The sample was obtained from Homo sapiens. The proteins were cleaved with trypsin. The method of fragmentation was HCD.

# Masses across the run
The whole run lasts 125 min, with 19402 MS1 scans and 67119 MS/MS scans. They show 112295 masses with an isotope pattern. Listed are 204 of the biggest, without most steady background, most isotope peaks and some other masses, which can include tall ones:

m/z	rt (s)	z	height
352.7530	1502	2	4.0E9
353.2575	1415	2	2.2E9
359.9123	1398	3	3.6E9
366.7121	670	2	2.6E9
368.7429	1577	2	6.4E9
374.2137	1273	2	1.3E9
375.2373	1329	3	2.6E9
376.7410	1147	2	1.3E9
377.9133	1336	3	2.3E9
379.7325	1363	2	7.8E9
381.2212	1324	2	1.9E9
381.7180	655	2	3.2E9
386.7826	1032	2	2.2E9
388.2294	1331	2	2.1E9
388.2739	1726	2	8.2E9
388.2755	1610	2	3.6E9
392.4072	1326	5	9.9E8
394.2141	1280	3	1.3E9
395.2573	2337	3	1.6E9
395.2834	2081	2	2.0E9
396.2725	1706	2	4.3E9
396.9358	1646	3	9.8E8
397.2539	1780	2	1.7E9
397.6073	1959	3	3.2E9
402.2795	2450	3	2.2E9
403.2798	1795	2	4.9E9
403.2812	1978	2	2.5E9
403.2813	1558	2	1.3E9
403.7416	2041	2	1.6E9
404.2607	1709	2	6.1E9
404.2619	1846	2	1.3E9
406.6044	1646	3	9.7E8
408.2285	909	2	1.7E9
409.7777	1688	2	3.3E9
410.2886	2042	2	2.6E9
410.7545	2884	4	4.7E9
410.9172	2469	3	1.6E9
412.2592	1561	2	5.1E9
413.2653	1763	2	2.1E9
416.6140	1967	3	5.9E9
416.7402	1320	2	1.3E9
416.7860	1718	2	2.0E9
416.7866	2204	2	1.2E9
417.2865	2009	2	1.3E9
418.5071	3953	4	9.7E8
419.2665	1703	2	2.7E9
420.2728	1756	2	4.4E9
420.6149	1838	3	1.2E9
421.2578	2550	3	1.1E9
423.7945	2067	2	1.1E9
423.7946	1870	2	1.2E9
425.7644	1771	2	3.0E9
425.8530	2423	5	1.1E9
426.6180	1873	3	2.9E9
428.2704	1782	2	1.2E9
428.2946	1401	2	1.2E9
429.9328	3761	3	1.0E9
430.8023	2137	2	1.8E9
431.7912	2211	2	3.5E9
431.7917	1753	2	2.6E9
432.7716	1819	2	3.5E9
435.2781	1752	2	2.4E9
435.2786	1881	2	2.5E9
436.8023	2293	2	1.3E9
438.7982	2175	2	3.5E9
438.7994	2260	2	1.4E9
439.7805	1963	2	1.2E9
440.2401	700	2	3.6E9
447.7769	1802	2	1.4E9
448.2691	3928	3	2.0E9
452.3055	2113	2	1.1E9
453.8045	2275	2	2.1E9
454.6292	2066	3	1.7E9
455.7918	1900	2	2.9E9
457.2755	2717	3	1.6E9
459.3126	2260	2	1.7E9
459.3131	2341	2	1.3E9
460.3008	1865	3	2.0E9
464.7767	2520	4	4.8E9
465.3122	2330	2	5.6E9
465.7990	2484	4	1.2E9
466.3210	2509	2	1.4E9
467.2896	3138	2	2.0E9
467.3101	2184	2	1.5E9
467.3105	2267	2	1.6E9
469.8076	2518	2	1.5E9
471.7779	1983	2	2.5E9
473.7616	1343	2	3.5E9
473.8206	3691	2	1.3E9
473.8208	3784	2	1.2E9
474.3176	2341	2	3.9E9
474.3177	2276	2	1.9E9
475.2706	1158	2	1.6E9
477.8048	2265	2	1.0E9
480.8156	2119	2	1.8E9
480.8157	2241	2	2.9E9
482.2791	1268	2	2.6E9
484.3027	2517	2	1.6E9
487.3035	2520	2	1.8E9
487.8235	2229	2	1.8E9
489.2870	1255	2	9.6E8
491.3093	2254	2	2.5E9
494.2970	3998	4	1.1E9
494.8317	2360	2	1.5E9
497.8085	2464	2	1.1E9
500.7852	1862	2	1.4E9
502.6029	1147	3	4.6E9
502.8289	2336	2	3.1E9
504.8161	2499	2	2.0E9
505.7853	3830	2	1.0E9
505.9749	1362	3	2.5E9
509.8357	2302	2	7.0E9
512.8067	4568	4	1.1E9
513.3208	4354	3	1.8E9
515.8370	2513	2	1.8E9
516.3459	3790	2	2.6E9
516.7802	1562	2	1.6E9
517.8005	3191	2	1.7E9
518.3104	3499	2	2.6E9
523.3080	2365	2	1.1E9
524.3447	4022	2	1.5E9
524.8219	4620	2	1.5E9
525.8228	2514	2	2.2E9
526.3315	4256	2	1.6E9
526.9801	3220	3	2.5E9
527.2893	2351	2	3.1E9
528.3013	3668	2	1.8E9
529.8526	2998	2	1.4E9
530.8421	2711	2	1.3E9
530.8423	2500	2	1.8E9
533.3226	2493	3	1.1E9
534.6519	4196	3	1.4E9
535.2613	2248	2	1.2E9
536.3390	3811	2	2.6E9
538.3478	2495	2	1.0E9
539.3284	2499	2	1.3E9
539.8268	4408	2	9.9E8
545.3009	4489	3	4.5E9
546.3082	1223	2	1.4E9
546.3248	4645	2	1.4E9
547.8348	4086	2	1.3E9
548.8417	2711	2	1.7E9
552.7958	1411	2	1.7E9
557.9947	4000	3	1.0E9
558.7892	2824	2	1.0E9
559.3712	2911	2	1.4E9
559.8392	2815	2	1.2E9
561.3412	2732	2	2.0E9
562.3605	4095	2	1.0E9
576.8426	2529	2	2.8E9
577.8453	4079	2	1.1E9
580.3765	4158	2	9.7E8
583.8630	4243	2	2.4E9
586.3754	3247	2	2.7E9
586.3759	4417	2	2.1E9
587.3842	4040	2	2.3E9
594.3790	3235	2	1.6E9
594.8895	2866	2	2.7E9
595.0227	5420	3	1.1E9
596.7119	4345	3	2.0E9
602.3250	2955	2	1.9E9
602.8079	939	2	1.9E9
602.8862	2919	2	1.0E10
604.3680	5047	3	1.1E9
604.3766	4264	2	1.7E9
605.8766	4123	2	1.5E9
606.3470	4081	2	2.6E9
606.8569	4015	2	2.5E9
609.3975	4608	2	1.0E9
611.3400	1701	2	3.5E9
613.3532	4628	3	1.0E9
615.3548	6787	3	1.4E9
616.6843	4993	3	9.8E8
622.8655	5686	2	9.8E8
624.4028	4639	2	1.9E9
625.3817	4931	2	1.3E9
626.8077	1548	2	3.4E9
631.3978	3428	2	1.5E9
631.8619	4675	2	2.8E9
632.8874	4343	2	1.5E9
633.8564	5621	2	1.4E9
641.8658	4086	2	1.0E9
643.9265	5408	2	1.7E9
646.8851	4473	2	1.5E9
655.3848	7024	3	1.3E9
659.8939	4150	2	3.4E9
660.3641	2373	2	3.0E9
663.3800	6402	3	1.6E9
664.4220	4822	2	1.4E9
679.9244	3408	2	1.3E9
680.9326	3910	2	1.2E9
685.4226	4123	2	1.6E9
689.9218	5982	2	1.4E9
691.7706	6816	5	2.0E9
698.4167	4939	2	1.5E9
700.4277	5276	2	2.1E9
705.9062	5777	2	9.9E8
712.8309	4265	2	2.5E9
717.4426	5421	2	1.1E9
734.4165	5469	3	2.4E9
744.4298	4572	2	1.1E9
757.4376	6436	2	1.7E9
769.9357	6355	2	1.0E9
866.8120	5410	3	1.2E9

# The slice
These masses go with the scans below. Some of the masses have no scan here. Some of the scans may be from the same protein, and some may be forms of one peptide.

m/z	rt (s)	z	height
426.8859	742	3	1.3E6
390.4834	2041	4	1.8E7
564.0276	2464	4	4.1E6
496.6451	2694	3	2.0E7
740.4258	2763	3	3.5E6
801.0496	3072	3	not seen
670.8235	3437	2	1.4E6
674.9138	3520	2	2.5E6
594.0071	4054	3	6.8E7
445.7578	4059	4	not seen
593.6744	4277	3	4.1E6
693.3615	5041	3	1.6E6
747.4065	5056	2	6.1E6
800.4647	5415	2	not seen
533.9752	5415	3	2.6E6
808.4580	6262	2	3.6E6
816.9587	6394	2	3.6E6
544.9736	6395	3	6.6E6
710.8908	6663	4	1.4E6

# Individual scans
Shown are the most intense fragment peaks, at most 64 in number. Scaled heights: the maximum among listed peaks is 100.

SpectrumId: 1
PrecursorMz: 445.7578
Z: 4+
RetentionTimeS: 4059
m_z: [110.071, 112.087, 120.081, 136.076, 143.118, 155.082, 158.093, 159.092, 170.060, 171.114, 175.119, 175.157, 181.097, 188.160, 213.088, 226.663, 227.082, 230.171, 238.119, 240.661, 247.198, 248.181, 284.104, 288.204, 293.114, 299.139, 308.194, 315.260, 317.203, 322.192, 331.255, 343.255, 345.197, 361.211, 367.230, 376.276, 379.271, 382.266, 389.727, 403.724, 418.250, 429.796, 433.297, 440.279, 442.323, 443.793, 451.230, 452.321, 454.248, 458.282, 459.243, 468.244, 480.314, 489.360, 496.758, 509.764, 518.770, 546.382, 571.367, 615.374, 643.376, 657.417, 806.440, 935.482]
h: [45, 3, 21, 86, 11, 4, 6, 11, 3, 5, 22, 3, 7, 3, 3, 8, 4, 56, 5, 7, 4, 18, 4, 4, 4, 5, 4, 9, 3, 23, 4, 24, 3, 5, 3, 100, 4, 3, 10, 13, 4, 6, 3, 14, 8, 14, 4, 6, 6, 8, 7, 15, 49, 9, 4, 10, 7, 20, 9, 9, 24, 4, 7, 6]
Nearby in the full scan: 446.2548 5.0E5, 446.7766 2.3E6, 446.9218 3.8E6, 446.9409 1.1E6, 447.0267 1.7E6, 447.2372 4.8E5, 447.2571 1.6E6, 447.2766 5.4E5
Plausible peptides:
1) [+229.1629]-LHYYETPTGIK[+229.1629]: 99%
From: Trafficking protein particle complex subunit 1 (TRAPPC1, Q9Y5R8)
Annotation:
imm H: 110.071
imm Y: 136.076
internal GI-CO: 143.118
internal GI: 171.114
intact tag: 230.171
b2++: 240.661
internal YE: 293.114
a1: 315.260
b3++: 322.192
b1: 343.255
y1: 376.276
b4++: 403.724
a2: 452.321
b5-H2O++: 459.243
b5++: 468.244
b2: 480.314
y2: 489.360
b6-H2O++: 509.764
b6++: 518.770
y3: 546.382
b3: 643.376
b4: 806.440
b5: 935.482

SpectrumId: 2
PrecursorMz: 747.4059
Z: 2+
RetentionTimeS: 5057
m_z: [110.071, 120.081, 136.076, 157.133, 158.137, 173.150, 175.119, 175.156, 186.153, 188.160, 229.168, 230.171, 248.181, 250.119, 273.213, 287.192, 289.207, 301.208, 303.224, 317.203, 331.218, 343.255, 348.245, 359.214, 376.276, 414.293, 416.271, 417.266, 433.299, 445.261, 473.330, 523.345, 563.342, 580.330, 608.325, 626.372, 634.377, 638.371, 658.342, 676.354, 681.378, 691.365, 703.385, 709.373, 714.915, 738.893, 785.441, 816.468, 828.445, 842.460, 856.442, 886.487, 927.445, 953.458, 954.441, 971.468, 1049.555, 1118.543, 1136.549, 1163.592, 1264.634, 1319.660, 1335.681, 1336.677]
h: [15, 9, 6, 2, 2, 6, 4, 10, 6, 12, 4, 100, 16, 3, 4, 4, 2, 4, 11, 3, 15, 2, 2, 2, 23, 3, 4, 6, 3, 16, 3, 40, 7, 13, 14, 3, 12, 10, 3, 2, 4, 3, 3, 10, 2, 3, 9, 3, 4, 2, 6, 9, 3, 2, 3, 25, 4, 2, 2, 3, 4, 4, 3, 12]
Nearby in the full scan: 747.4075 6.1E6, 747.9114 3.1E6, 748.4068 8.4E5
Plausible peptides:
1) [+229.1629]-TNYTFDFK[+229.1629]: 99%
From: CCR4-NOT transcription complex subunit 6-like (CNOT6L, Q96LI5) (or a close relative)
Annotation:
imm F: 120.081
imm Y: 136.076
intact tag: 230.171
a1: 303.224
b1: 331.218
y1: 376.276
a2: 417.266
b2: 445.261
y2: 523.345
a3: 580.330
b3: 608.325
y3: 638.371
a4: 681.378
b4-H2O: 691.365
b4: 709.373
p-NH3++: 738.893
y4: 785.441
a5: 828.445
b5: 856.442
y5: 886.487
b6-H2O: 953.458
b6-NH3: 954.441
b6: 971.468
y6: 1049.555
b7: 1118.543
y7: 1163.592

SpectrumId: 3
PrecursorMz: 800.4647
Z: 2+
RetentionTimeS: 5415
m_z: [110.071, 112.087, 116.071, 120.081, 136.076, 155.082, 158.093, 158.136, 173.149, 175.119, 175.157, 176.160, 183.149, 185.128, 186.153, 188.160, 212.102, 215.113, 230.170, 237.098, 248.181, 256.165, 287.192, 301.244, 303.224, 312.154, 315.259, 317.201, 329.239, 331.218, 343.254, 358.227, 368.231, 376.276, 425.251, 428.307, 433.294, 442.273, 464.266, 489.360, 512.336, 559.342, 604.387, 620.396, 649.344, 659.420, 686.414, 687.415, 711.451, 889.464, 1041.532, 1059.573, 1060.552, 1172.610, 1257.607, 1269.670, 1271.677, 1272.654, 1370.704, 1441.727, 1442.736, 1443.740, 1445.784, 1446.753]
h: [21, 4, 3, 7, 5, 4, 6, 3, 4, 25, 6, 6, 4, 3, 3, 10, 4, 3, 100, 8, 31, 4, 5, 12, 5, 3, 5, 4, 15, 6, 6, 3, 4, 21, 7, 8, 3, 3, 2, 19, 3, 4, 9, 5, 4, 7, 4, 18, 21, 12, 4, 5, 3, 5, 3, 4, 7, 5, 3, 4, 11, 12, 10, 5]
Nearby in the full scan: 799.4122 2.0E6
Plausible peptides:
1) [+229.1629]-VVMNTDLGVGPIR: 90%
From: Trafficking protein particle complex subunit 1 (TRAPPC1, Q9Y5R8)
Annotation:
imm R-NH3: 112.087
y1-NH3: 158.093
y1: 175.119
intact tag: 230.170
a1: 301.244
b1: 329.239
y3-NH3: 368.231
y4-NH3: 425.251
b2: 428.307
y4: 442.273
y9++: 464.266
b3: 559.342
y7: 711.451
b6: 889.464
b8: 1059.573
y11: 1172.610
y12: 1271.677

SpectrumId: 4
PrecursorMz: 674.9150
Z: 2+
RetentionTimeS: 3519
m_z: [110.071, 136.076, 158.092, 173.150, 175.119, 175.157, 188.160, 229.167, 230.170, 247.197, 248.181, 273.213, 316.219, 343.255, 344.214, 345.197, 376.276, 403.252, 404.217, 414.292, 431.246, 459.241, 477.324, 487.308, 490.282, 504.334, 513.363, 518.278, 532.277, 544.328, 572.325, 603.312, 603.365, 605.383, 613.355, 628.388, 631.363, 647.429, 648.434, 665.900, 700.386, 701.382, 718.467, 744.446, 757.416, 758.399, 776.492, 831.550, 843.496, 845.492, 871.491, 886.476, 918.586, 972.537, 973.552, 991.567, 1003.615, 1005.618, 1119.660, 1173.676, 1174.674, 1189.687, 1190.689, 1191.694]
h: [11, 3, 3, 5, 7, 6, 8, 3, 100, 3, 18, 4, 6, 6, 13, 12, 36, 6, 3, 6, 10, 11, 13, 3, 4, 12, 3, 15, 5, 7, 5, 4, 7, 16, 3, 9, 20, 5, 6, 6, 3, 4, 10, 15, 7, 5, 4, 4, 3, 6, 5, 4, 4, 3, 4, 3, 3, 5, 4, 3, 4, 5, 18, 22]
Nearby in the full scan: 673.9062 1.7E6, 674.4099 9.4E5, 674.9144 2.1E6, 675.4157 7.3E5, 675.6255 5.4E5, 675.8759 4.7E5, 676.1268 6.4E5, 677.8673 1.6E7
Plausible peptides:
1) [+229.1629]-NSSLLTQK[+229.1629]: 99%
From: Zinc finger protein 845 (ZNF845, Q96IR2) (or a close relative)
Annotation:
intact tag: 230.170
a1: 316.219
b1: 344.214
y1: 376.276
a2: 403.252
b2: 431.246
y2-NH3: 487.308
a3: 490.282
y2: 504.334
b3: 518.278
a4: 603.365
y3: 605.383
b4-H2O: 613.355
b4: 631.363
y4: 718.467
b5: 744.446
y5: 831.550
b6: 845.492
y6: 918.586
b7: 973.552
y7: 1005.618

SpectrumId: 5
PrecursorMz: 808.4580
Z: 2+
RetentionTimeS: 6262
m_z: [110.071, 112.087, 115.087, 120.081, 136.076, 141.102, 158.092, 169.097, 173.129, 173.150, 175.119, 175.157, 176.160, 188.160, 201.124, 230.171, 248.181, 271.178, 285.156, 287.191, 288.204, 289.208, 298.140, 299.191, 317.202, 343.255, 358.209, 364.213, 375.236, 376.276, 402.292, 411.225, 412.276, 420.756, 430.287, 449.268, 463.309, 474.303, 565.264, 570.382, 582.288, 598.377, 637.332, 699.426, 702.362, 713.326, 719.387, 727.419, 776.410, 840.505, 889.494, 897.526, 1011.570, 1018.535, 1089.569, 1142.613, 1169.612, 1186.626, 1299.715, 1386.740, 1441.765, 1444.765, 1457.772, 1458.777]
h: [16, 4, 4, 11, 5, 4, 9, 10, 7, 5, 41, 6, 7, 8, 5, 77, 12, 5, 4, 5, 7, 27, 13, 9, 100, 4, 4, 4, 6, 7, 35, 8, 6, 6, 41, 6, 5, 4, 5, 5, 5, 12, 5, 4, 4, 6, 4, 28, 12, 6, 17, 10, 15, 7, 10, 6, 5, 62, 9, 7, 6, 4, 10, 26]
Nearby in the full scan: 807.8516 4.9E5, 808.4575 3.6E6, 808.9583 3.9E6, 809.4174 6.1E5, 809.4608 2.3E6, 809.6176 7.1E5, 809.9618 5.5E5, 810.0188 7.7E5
Plausible peptides:
1) [+229.1629]-SLPAELGNMVSLR: 99%
From: CCR4-NOT transcription complex subunit 6-like (CNOT6L, Q96LI5) (or a close relative)
Annotation:
imm R-NH3: 112.087
internal PA-CO: 141.102
y1-NH3: 158.092
internal PA: 169.097
internal SL-CO: 173.129
y1: 175.119
internal SL: 201.124
intact tag: 230.171
y2-NH3: 271.178
internal LGN: 285.156
y2: 288.204
a1: 289.208
internal PAE: 298.140
b1: 317.202
y3-NH3: 358.209
y3: 375.236
a2: 402.292
internal LPAE: 411.225
b2-H2O: 412.276
b2: 430.287
y4: 474.303
a4: 570.382
internal PAELGN: 582.288
b4: 598.377
a5: 699.426
y6-NH3: 702.362
y6: 719.387
b5: 727.419
y7: 776.410
b6: 840.505
y8: 889.494
b7: 897.526
b8: 1011.570
y9: 1018.535
y10: 1089.569
b9: 1142.613
y11: 1186.626
y12: 1299.715

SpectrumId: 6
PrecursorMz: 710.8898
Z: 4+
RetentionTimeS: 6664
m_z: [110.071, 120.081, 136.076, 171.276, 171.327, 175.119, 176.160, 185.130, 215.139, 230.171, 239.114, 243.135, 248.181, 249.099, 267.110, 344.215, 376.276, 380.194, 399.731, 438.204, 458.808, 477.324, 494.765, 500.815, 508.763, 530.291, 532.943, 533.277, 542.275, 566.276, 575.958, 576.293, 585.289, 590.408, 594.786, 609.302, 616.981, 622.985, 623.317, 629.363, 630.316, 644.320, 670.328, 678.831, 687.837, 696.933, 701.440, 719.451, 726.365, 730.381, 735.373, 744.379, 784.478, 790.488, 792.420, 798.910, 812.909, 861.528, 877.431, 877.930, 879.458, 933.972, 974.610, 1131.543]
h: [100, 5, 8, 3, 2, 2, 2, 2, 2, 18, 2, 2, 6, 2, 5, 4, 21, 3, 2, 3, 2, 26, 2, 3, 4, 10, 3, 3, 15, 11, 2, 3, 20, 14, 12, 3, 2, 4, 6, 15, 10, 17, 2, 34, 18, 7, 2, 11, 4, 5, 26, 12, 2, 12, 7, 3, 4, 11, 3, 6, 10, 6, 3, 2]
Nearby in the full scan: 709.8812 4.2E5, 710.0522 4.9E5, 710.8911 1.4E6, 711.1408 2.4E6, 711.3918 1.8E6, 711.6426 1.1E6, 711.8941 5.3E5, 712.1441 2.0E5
Plausible peptides:
1) [+229.1629]-NWVYSHDGVSLHELLAAELTK[+229.1629]: 99%
From: Frataxin, mitochondrial (FXN, Q16595)
Annotation:
imm H: 110.071
imm Y: 136.076
internal LA: 185.130
internal LT: 215.139
intact tag: 230.171
internal HE-CO: 239.114
internal EL: 243.135
internal HE-H2O: 249.099
internal HE: 267.110
b1: 344.215
y1: 376.276
internal LHE: 380.194
y2: 477.324
b6++: 508.763
b2: 530.291
b12+++: 542.275
b7++: 566.276
b13+++: 585.289
y3: 590.408
b8++: 594.786
b14+++: 622.985
b14+++ iso1: 623.317
b3: 629.363
b9++: 644.320
b10-H2O++: 678.831
b10++: 687.837
y4-H2O: 701.440
y4: 719.451
b11-H2O++: 735.373
b11++: 744.379
y5: 790.488
b4: 792.420
b12++: 812.909
y6: 861.528
b13++: 877.431
b5: 879.458
b14++: 933.972
y7: 974.610
b7: 1131.543

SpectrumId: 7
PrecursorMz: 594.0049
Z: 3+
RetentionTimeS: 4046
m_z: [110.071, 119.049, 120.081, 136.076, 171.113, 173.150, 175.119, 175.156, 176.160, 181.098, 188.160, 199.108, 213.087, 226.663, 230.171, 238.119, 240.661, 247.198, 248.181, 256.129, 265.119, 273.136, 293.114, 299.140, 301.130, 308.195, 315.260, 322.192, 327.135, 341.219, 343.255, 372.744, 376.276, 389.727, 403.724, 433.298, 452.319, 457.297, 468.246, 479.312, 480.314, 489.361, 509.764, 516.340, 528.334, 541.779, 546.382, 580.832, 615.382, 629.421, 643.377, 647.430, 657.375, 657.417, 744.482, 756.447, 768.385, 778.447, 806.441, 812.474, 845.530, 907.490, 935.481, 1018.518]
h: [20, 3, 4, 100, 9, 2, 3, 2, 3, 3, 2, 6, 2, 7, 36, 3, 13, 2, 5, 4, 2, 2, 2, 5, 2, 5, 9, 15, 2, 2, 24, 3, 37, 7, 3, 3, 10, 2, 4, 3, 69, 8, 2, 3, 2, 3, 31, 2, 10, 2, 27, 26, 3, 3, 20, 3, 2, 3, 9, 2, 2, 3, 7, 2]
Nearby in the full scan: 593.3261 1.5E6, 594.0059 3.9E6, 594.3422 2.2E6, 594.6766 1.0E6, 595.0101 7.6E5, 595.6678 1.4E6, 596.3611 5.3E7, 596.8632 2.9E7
Same neutral mass as scan 1, in a different charge state and at about the same time. Recurring here: scan 1's b3++, b4, b4++, b5, b5++, y1, y2 and y3.
Plausible peptides:
1) [+229.1629]-LHYYETPTGIK[+229.1629]: 99%
From: Trafficking protein particle complex subunit 1 (TRAPPC1, Q9Y5R8)
Annotation:
imm H: 110.071
imm Y: 136.076
internal GI: 171.113
internal TP-H2O: 181.098
internal TP: 199.108
intact tag: 230.171
internal PTG-H2O: 238.119
b2++: 240.661
internal PTG: 256.129
internal YE-CO: 265.119
internal HY-CO: 273.136
internal YE: 293.114
internal YY-CO: 299.140
internal HY: 301.130
a1: 315.260
b3++: 322.192
internal YY: 327.135
b1: 343.255
y5++: 372.744
y1: 376.276
b4++: 403.724
a2: 452.319
b5++: 468.246
b2: 480.314
y2: 489.361
b6-H2O++: 509.764
y3: 546.382
a3: 615.382
y4-H2O: 629.421
b3: 643.377
y4: 647.430
y5: 744.482
a4: 778.447
b4: 806.441
y6: 845.530
a5: 907.490
b5: 935.481
b6-H2O: 1018.518

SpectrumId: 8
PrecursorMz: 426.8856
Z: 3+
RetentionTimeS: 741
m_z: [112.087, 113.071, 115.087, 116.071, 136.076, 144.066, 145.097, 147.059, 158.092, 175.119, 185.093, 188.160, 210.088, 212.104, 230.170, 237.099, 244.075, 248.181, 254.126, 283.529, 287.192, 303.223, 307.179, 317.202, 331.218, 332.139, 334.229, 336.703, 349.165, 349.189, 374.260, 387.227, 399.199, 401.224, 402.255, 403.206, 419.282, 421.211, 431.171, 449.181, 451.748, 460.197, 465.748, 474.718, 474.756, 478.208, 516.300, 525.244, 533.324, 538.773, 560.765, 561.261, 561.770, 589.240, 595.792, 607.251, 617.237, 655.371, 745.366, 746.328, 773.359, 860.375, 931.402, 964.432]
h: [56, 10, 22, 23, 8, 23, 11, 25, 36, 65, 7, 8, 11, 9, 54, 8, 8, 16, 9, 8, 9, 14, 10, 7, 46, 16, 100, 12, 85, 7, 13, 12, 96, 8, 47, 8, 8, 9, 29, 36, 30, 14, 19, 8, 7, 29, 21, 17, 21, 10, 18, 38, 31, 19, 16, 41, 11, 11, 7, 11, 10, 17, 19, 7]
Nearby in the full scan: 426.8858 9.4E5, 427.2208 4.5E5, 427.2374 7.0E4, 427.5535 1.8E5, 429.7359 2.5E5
Plausible peptides:
1) [+229.1629]-TANREEC[+71.0371]R: 90%
From: La-related protein 7 (LARP7, Q4G0J3)
Annotation:
imm R-NH3: 112.087
y1-NH3: 158.092
y1: 175.119
intact tag: 230.170
a1: 303.223
b1: 331.218
y2-NH3: 332.139
b4++: 336.703
y2: 349.165
a2: 374.260
b5++: 401.224
b2: 402.255
p-NH3+++: 421.211
y3-H2O: 460.197
b6++: 465.748
y7++: 474.718
y3: 478.208
b3: 516.300
y4-H2O: 589.240
y4: 607.251
b4-NH3: 655.371
y5-NH3: 746.328
y6-NH3: 860.375
y7-NH3: 931.402

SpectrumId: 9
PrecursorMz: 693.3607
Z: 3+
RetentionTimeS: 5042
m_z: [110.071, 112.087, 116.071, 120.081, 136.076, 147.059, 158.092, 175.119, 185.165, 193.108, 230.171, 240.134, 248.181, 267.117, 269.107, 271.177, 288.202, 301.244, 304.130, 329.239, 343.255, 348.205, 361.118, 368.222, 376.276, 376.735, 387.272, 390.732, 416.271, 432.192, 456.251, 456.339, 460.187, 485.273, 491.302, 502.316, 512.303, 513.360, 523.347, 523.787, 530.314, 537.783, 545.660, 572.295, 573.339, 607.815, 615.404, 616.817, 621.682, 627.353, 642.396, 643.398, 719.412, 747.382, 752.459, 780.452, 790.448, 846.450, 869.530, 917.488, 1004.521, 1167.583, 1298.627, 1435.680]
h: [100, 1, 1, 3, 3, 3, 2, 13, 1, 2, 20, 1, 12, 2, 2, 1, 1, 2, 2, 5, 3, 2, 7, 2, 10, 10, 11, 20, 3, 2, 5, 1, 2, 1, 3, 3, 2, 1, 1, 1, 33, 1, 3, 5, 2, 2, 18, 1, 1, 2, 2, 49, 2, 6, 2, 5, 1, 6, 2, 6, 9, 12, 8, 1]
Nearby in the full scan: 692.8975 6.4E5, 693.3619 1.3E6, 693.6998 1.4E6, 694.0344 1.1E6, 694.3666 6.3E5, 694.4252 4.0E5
Plausible peptides:
1) [+229.1629]-VSNLHMYSAVC[+71.0371]ADVIR: 90%
From: Translation initiation factor eIF2B subunit epsilon (EIF2B5, Q13144)
Annotation:
imm H: 110.071
imm R-NH3: 112.087
imm Y: 136.076
y1-NH3: 158.092
y1: 175.119
intact tag: 230.171
internal HM: 269.107
y2-NH3: 271.177
y2: 288.202
a1: 301.244
b1: 329.239
internal C[+71.0371]AD: 361.118
y3: 387.272
b5++: 390.732
b2: 416.271
internal SAVC[+71.0371]: 432.192
b6++: 456.251
internal VC[+71.0371]AD: 460.187
y4-NH3: 485.273
a3: 502.316
b3-H2O: 512.303
b3: 530.314
b7++: 537.783
b8-H2O++: 572.295
y5: 573.339
b9-H2O++: 607.815
a4: 615.404
b9++: 616.817
b4: 643.398
y6: 747.382
a5: 752.459
b5: 780.452
y7: 846.450
y8: 917.488
y9: 1004.521
y10: 1167.583
y11: 1298.627
y12: 1435.680

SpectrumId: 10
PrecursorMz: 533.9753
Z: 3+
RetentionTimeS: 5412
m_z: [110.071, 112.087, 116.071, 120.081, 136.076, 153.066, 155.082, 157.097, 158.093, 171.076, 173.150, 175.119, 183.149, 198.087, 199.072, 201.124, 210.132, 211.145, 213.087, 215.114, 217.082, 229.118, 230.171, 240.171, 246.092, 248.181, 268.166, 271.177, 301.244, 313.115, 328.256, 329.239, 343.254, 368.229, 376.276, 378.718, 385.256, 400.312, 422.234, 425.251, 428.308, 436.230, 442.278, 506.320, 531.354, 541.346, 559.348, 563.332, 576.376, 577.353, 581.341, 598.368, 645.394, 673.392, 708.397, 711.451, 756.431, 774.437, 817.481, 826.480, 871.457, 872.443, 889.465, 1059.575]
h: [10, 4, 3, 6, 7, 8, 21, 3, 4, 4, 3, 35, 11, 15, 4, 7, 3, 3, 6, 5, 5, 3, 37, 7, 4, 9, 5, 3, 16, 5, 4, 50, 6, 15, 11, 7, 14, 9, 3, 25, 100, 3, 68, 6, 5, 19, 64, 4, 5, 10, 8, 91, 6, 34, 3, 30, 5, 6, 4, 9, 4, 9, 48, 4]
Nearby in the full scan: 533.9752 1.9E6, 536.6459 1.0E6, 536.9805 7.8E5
Same neutral mass as scan 3, at another charge and at about the same time. The peaks in common include scan 3's b1, b2, b3, b6, b8, y1, y4 and y7.
Plausible peptides:
1) [+229.1629]-VVMNTDLGVGPIR: 99%
From: Trafficking protein particle complex subunit 1 (TRAPPC1, Q9Y5R8)
Annotation:
imm R-NH3: 112.087
internal GP: 155.082
internal GV: 157.097
y1-NH3: 158.093
y1: 175.119
internal PI-CO: 183.149
internal TD-H2O: 199.072
internal DL-CO: 201.124
internal PI: 211.145
internal TD: 217.082
internal DL: 229.118
intact tag: 230.171
internal MN: 246.092
internal GPI: 268.166
y5++: 271.177
a1: 301.244
b1: 329.239
y3-NH3: 368.229
y3: 385.256
a2: 400.312
y4-NH3: 425.251
b2: 428.308
y4: 442.278
a3: 531.354
y5: 541.346
b3: 559.348
y6-NH3: 581.341
y6: 598.368
a4: 645.394
b4: 673.392
y7: 711.451
b5-H2O: 756.431
b5: 774.437
y8: 826.480
b6-H2O: 871.457
b6-NH3: 872.443
b6: 889.465
b8: 1059.575

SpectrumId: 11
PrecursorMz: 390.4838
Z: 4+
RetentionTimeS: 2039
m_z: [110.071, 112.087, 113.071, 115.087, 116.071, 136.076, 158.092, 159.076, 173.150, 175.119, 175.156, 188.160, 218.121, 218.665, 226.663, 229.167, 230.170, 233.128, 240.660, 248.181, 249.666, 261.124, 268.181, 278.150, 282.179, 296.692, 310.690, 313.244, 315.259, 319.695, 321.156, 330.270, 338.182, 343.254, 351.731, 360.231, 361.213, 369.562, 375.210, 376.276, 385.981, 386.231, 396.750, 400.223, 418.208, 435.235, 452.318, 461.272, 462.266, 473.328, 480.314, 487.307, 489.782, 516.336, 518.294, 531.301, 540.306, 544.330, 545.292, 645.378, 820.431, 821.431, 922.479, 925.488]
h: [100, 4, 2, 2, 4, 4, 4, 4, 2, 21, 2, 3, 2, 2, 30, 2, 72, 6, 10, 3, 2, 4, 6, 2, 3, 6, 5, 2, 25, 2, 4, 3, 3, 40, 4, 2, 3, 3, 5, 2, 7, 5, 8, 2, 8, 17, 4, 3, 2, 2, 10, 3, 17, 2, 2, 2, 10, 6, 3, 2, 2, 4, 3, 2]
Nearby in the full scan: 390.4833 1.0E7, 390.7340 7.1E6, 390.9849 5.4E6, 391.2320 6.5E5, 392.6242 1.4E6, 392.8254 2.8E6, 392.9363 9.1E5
Plausible peptides:
1) [+229.1629]-IHTGEK[+229.1629]PYR: 85%
2) [+229.1629]-LHTGEK[+229.1629]PYR: 10%
From: Zinc finger protein 845 (ZNF845, Q96IR2) (or a close relative)
Annotation for the first candidate:
imm H: 110.071
imm R-NH3: 112.087
imm Y: 136.076
y1-NH3: 158.092
internal TG: 159.076
y1: 175.119
y3++: 218.121
intact tag: 230.170
internal PY-CO: 233.128
b2++: 240.660
internal PY: 261.124
b3-H2O++: 282.179
b4-H2O++: 310.690
a1: 315.259
b4++: 319.695
y2-NH3: 321.156
y2: 338.182
b1: 343.254
b5-H2O++: 375.210
p-H2O++++: 385.981
p-NH3++++: 386.231
y4++: 396.750
y3-NH3: 418.208
y3: 435.235
a2: 452.318
y5++: 461.272
b2: 480.314
internal EK[+229.1629]: 487.307
y6++: 489.782
y7-H2O++: 531.301
y7++: 540.306
internal GEK[+229.1629]: 544.330
internal TGEK[+229.1629]: 645.378

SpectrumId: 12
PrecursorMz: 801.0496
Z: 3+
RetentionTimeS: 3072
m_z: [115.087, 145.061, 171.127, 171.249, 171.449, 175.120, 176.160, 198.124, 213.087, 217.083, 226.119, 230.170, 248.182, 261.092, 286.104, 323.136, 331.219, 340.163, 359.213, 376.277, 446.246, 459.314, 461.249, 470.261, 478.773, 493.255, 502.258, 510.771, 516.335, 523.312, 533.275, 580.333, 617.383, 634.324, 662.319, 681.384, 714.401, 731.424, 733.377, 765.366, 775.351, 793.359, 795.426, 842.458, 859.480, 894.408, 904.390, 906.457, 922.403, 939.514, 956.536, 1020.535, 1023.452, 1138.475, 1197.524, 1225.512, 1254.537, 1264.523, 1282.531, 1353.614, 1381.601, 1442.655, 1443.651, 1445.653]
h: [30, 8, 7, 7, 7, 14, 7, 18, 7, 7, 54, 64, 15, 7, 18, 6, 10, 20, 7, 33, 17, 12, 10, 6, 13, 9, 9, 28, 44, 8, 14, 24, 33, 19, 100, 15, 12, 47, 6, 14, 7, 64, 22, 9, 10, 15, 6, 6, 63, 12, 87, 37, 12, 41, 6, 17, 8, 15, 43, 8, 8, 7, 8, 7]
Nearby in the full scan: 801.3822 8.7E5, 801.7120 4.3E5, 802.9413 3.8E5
Plausible peptides:
1) [+229.1629]-SESEMETDSGVPQNTGM[+15.9949]K[+229.1629]: 99%
From: La-related protein 7 (LARP7, Q4G0J3)
Annotation:
internal SG: 145.061
internal PQ-CO: 198.124
internal ES: 217.083
internal PQ: 226.119
intact tag: 230.170
internal EM: 261.092
internal PQN: 340.163
y1: 376.277
b2: 446.246
y2-CH4SO: 459.314
y7-CH4SO++: 478.773
y7-NH3++: 502.258
y7++: 510.771
y3-CH4SO: 516.335
y2: 523.312
b3: 533.275
y3: 580.333
y4-CH4SO: 617.383
a4: 634.324
b4: 662.319
y4: 681.384
y5-CH4SO: 731.424
a5: 765.366
b5-H2O: 775.351
b5: 793.359
y5: 795.426
y6-CH4SO: 859.480
a6: 894.408
b6-H2O: 904.390
y6-NH3: 906.457
b6: 922.403
y7-CH4SO: 956.536
y7: 1020.535
b7: 1023.452
b8: 1138.475
b9: 1225.512
a10: 1254.537
b10-H2O: 1264.523
b10: 1282.531
a11: 1353.614
b11: 1381.601

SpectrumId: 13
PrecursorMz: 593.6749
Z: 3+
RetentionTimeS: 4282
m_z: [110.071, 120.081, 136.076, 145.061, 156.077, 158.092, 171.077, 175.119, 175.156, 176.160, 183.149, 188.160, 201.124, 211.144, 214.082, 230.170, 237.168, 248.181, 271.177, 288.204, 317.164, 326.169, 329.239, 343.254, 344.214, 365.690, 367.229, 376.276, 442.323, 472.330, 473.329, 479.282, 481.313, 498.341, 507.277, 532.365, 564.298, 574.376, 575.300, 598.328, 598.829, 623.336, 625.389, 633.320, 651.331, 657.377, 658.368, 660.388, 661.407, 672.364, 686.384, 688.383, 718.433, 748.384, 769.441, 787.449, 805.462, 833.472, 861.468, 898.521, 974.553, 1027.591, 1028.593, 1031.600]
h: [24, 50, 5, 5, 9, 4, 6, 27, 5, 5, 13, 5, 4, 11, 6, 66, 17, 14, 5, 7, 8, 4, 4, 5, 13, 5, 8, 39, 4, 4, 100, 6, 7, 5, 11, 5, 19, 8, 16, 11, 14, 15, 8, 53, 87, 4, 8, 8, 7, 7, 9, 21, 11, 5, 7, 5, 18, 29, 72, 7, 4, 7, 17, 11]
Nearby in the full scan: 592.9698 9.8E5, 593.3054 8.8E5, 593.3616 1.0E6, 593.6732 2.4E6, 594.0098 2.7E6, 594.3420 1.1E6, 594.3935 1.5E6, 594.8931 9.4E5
Plausible peptides:
1) [+229.1629]-NYGSPLISGSTPK[+229.1629]: 99%
From: Mediator of RNA polymerase II transcription subunit 1 (MED1, Q15648)
Annotation:
imm Y: 136.076
internal GS: 145.061
internal PL-CO: 183.149
internal IS: 201.124
internal PL: 211.144
intact tag: 230.170
y2++: 237.168
b1: 344.214
y1: 376.276
y2: 473.329
a2: 479.282
b2: 507.277
b3: 564.298
y3: 574.376
a4: 623.336
b4-H2O: 633.320
b4: 651.331
y4: 661.407
y5: 718.433
b5: 748.384
y6-H2O: 787.449
y6: 805.462
a6: 833.472
b6: 861.468
b7: 974.553
Looks chimeric with: [+229.1629]-GSNSLPLLR (2+, m/z 593.36): y1 175.119, y2 288.204, y4 498.341, b4 575.300, b5 688.383, b7 898.521

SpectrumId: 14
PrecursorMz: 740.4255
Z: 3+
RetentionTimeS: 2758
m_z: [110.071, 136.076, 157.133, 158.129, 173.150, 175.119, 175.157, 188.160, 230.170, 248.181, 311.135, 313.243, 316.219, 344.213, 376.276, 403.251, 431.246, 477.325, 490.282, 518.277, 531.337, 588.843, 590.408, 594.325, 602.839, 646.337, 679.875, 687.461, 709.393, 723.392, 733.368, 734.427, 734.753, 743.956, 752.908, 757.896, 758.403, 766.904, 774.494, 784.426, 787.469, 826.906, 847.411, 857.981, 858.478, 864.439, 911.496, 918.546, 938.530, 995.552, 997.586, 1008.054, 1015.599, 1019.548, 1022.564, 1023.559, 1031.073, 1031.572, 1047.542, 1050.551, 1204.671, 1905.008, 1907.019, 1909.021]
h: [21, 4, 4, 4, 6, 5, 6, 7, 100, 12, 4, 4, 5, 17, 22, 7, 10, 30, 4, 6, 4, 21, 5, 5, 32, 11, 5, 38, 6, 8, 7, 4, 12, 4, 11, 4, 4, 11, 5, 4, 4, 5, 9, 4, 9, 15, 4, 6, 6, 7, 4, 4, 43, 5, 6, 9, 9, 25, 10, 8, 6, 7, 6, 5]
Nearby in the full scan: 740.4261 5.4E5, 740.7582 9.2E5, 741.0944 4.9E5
Plausible peptides:
1) [+229.1629]-NSSQSGGK[+229.1629]PGSSPITK[+229.1629]: 99%
From: Mediator of RNA polymerase II transcription subunit 1 (MED1, Q15648)
Annotation:
intact tag: 230.170
a1: 316.219
b1: 344.213
y1: 376.276
a2: 403.251
b2: 431.246
y2: 477.325
a3: 490.282
b3: 518.277
y3: 590.408
b8-NH3++: 594.325
b8++: 602.839
b4: 646.337
b10++: 679.875
y4: 687.461
b11++: 723.392
b5: 733.368
p-H2O+++: 734.427
p-NH3+++: 734.753
y11++: 743.956
b12-H2O++: 757.896
b12-H2O++ iso1: 758.403
b12++: 766.904
y5: 774.494
y12++: 787.469
b7: 847.411
y7: 918.546
y15++: 938.530
y8-H2O: 997.586
y8: 1015.599
b8: 1204.671

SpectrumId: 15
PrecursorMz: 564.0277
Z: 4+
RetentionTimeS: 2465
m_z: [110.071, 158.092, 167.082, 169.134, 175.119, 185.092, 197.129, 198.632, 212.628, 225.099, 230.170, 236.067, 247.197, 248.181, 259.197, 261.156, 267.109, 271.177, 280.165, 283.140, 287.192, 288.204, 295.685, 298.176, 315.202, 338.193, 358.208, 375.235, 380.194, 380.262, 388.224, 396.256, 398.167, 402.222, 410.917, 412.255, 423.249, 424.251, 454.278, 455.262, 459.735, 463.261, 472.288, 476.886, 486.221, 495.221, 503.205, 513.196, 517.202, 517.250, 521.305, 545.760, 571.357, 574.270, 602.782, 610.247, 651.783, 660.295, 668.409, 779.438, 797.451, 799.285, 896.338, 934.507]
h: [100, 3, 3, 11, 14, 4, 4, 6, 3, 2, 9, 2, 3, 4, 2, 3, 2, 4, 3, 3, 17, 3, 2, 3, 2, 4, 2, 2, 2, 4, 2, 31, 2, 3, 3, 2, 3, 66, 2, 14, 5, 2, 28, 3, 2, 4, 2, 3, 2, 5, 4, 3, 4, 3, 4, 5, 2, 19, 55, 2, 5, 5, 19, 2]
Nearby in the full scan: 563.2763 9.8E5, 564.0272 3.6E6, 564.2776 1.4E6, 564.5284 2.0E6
Plausible peptides:
1) [+229.1629]-GHPPGQDDGGGDHEPVPSLR: 99%
From: Protein FAM8A1 (FAM8A1, Q9UBU6)
Annotation:
imm H: 110.071
y1-NH3: 158.092
internal PS-H2O: 167.082
internal PV-CO: 169.134
y1: 175.119
internal PS: 185.092
internal PV: 197.129
b2++: 212.628
intact tag: 230.170
a1: 259.197
b3++: 261.156
internal HE: 267.109
y2-NH3: 271.177
internal PSL-H2O: 280.165
internal PGQ: 283.140
b1: 287.192
y2: 288.204
internal PSL: 298.176
b5++: 338.193
y3-NH3: 358.208
y3: 375.235
internal PPGQ: 380.194
a2: 396.256
internal PGQD: 398.167
b6++: 402.222
b2: 424.251
y4-H2O: 454.278
y4-NH3: 455.262
b7++: 459.735
y4: 472.288
b13+++: 486.221
internal PPGQD: 495.221
internal PGQDD: 513.196
b8++: 517.250
b3: 521.305
b9++: 545.760
y5: 571.357
b10++: 574.270
b11++: 602.782
internal PPGQDD: 610.247
b12-NH3++: 651.783
b12++: 660.295
y6: 668.409
y7-H2O: 779.438
y7: 797.451
y8: 934.507

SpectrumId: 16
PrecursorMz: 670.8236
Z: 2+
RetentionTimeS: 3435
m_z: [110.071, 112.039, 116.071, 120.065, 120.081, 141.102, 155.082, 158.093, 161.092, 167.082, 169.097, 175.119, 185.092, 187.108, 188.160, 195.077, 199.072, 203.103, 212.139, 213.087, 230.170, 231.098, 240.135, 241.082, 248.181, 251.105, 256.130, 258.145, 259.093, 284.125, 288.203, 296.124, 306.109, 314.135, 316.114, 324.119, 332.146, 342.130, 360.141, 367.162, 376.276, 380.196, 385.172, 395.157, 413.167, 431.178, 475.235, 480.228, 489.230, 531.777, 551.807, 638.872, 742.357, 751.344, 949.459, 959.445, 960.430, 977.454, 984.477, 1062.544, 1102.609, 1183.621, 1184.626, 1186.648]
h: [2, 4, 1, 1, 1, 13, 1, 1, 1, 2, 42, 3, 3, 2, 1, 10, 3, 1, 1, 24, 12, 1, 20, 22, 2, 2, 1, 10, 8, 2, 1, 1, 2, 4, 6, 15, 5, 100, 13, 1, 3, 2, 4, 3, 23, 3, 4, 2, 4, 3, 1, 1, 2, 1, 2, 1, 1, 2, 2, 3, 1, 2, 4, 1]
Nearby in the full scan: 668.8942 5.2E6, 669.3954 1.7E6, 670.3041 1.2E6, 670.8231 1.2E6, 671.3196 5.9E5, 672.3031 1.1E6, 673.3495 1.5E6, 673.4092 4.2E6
Plausible peptides:
1) [+229.1629]-DREEMSIMT: 65%
2) none of these: 35%
From: Intraflagellar transport protein 22 homolog (IFT22, Q9H7X7), if the peptide is right
Annotation:
y1: 120.065
intact tag: 230.170
y2: 251.105
b4++: 380.196
b6-H2O++: 480.228
b6++: 489.230
b4-NH3: 742.357
a6: 949.459
b6-H2O: 959.445
b6-NH3: 960.430
b6: 977.454

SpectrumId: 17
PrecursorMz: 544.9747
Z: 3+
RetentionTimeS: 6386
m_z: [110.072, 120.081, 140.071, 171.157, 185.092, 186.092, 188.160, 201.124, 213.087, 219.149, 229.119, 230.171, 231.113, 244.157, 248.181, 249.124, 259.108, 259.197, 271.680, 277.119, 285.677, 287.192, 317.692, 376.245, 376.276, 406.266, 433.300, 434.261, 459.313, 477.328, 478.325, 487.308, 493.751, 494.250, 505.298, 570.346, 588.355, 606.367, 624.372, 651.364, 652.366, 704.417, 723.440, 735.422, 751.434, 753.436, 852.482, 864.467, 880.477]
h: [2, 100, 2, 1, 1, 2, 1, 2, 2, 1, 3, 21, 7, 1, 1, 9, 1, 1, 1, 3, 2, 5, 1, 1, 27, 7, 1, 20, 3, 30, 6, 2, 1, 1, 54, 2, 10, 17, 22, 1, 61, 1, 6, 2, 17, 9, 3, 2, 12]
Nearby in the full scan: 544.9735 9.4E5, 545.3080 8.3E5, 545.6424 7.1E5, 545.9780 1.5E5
Plausible peptides:
1) [+229.1629]-GFAFVEFETK[+229.1629]: 99%
From: La-related protein 7 (LARP7, Q4G0J3)
Annotation:
imm F: 120.081
internal VE-CO: 201.124
internal VE: 229.119
intact tag: 230.171
internal EF-CO: 249.124
internal EF-H2O: 259.108
a1: 259.197
internal EF: 277.119
b1: 287.192
y1: 376.276
a2: 406.266
b2: 434.261
y2-H2O: 459.313
y2: 477.328
b3: 505.298
y3-H2O: 588.355
y3: 606.367
a4: 624.372
b4: 652.366
a5: 723.440
y4-H2O: 735.422
b5: 751.434
y4: 753.436
a6: 852.482
y5-H2O: 864.467
b6: 880.477

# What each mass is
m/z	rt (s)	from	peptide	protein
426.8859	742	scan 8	[+229.1629]-TANREEC[+71.0371]R	LARP7
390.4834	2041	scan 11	[+229.1629]-IHTGEK[+229.1629]PYR	ZNF845 (or a close relative)
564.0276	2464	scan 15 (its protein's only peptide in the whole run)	[+229.1629]-GHPPGQDDGGGDHEPVPSLR	FAM8A1 (rests on one peptide)
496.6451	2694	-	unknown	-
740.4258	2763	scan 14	[+229.1629]-NSSQSGGK[+229.1629]PGSSPITK[+229.1629]	MED1
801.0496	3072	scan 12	[+229.1629]-SESEMETDSGVPQNTGM[+15.9949]K[+229.1629]	LARP7
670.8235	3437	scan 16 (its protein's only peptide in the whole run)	[+229.1629]-DREEMSIMT (uncertain)	IFT22, if the peptide is right (rests on one peptide)
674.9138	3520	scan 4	[+229.1629]-NSSLLTQK[+229.1629]	ZNF845 (or a close relative)
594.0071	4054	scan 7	[+229.1629]-LHYYETPTGIK[+229.1629]	TRAPPC1
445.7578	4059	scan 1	[+229.1629]-LHYYETPTGIK[+229.1629]	TRAPPC1
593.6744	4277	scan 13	[+229.1629]-NYGSPLISGSTPK[+229.1629]	MED1
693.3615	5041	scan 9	[+229.1629]-VSNLHMYSAVC[+71.0371]ADVIR	EIF2B5
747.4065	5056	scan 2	[+229.1629]-TNYTFDFK[+229.1629]	CNOT6L (or a close relative)
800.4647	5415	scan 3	[+229.1629]-VVMNTDLGVGPIR	TRAPPC1
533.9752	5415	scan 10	[+229.1629]-VVMNTDLGVGPIR	TRAPPC1
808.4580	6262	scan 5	[+229.1629]-SLPAELGNMVSLR	CNOT6L (or a close relative)
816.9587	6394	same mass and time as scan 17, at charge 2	[+229.1629]-GFAFVEFETK[+229.1629]	LARP7
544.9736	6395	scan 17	[+229.1629]-GFAFVEFETK[+229.1629]	LARP7
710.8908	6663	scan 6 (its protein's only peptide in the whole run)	[+229.1629]-NWVYSHDGVSLHELLAAELTK[+229.1629]	FXN (rests on one peptide)

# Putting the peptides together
- Scans 1, 3, 7 and 10: 2 peptides of Trafficking protein particle complex subunit 1 (TRAPPC1, Q9Y5R8). These scans cover residues 71-94 of its 145 residues.
- Scans 2 and 5: 2 peptides of CCR4-NOT transcription complex subunit 6-like (CNOT6L, Q96LI5). These scans cover residues 93-105 and 478-485 of its 555 residues. Each could also come from a close relative.
- Scans 4 and 11: 2 peptides of Zinc finger protein 845 (ZNF845, Q96IR2). These scans cover residues 198-205 and 656-664 of its 970 residues. Each could also come from a close relative.
- Scans 8, 12 and 17: 3 peptides of La-related protein 7 (LARP7, Q4G0J3). These scans cover residues 167-176, 411-428 and 432-439 of its 582 residues.
- Scans 13 and 14: 2 peptides of Mediator of RNA polymerase II transcription subunit 1 (MED1, Q15648). These scans cover residues 1145-1160 and 1430-1442 of its 1581 residues.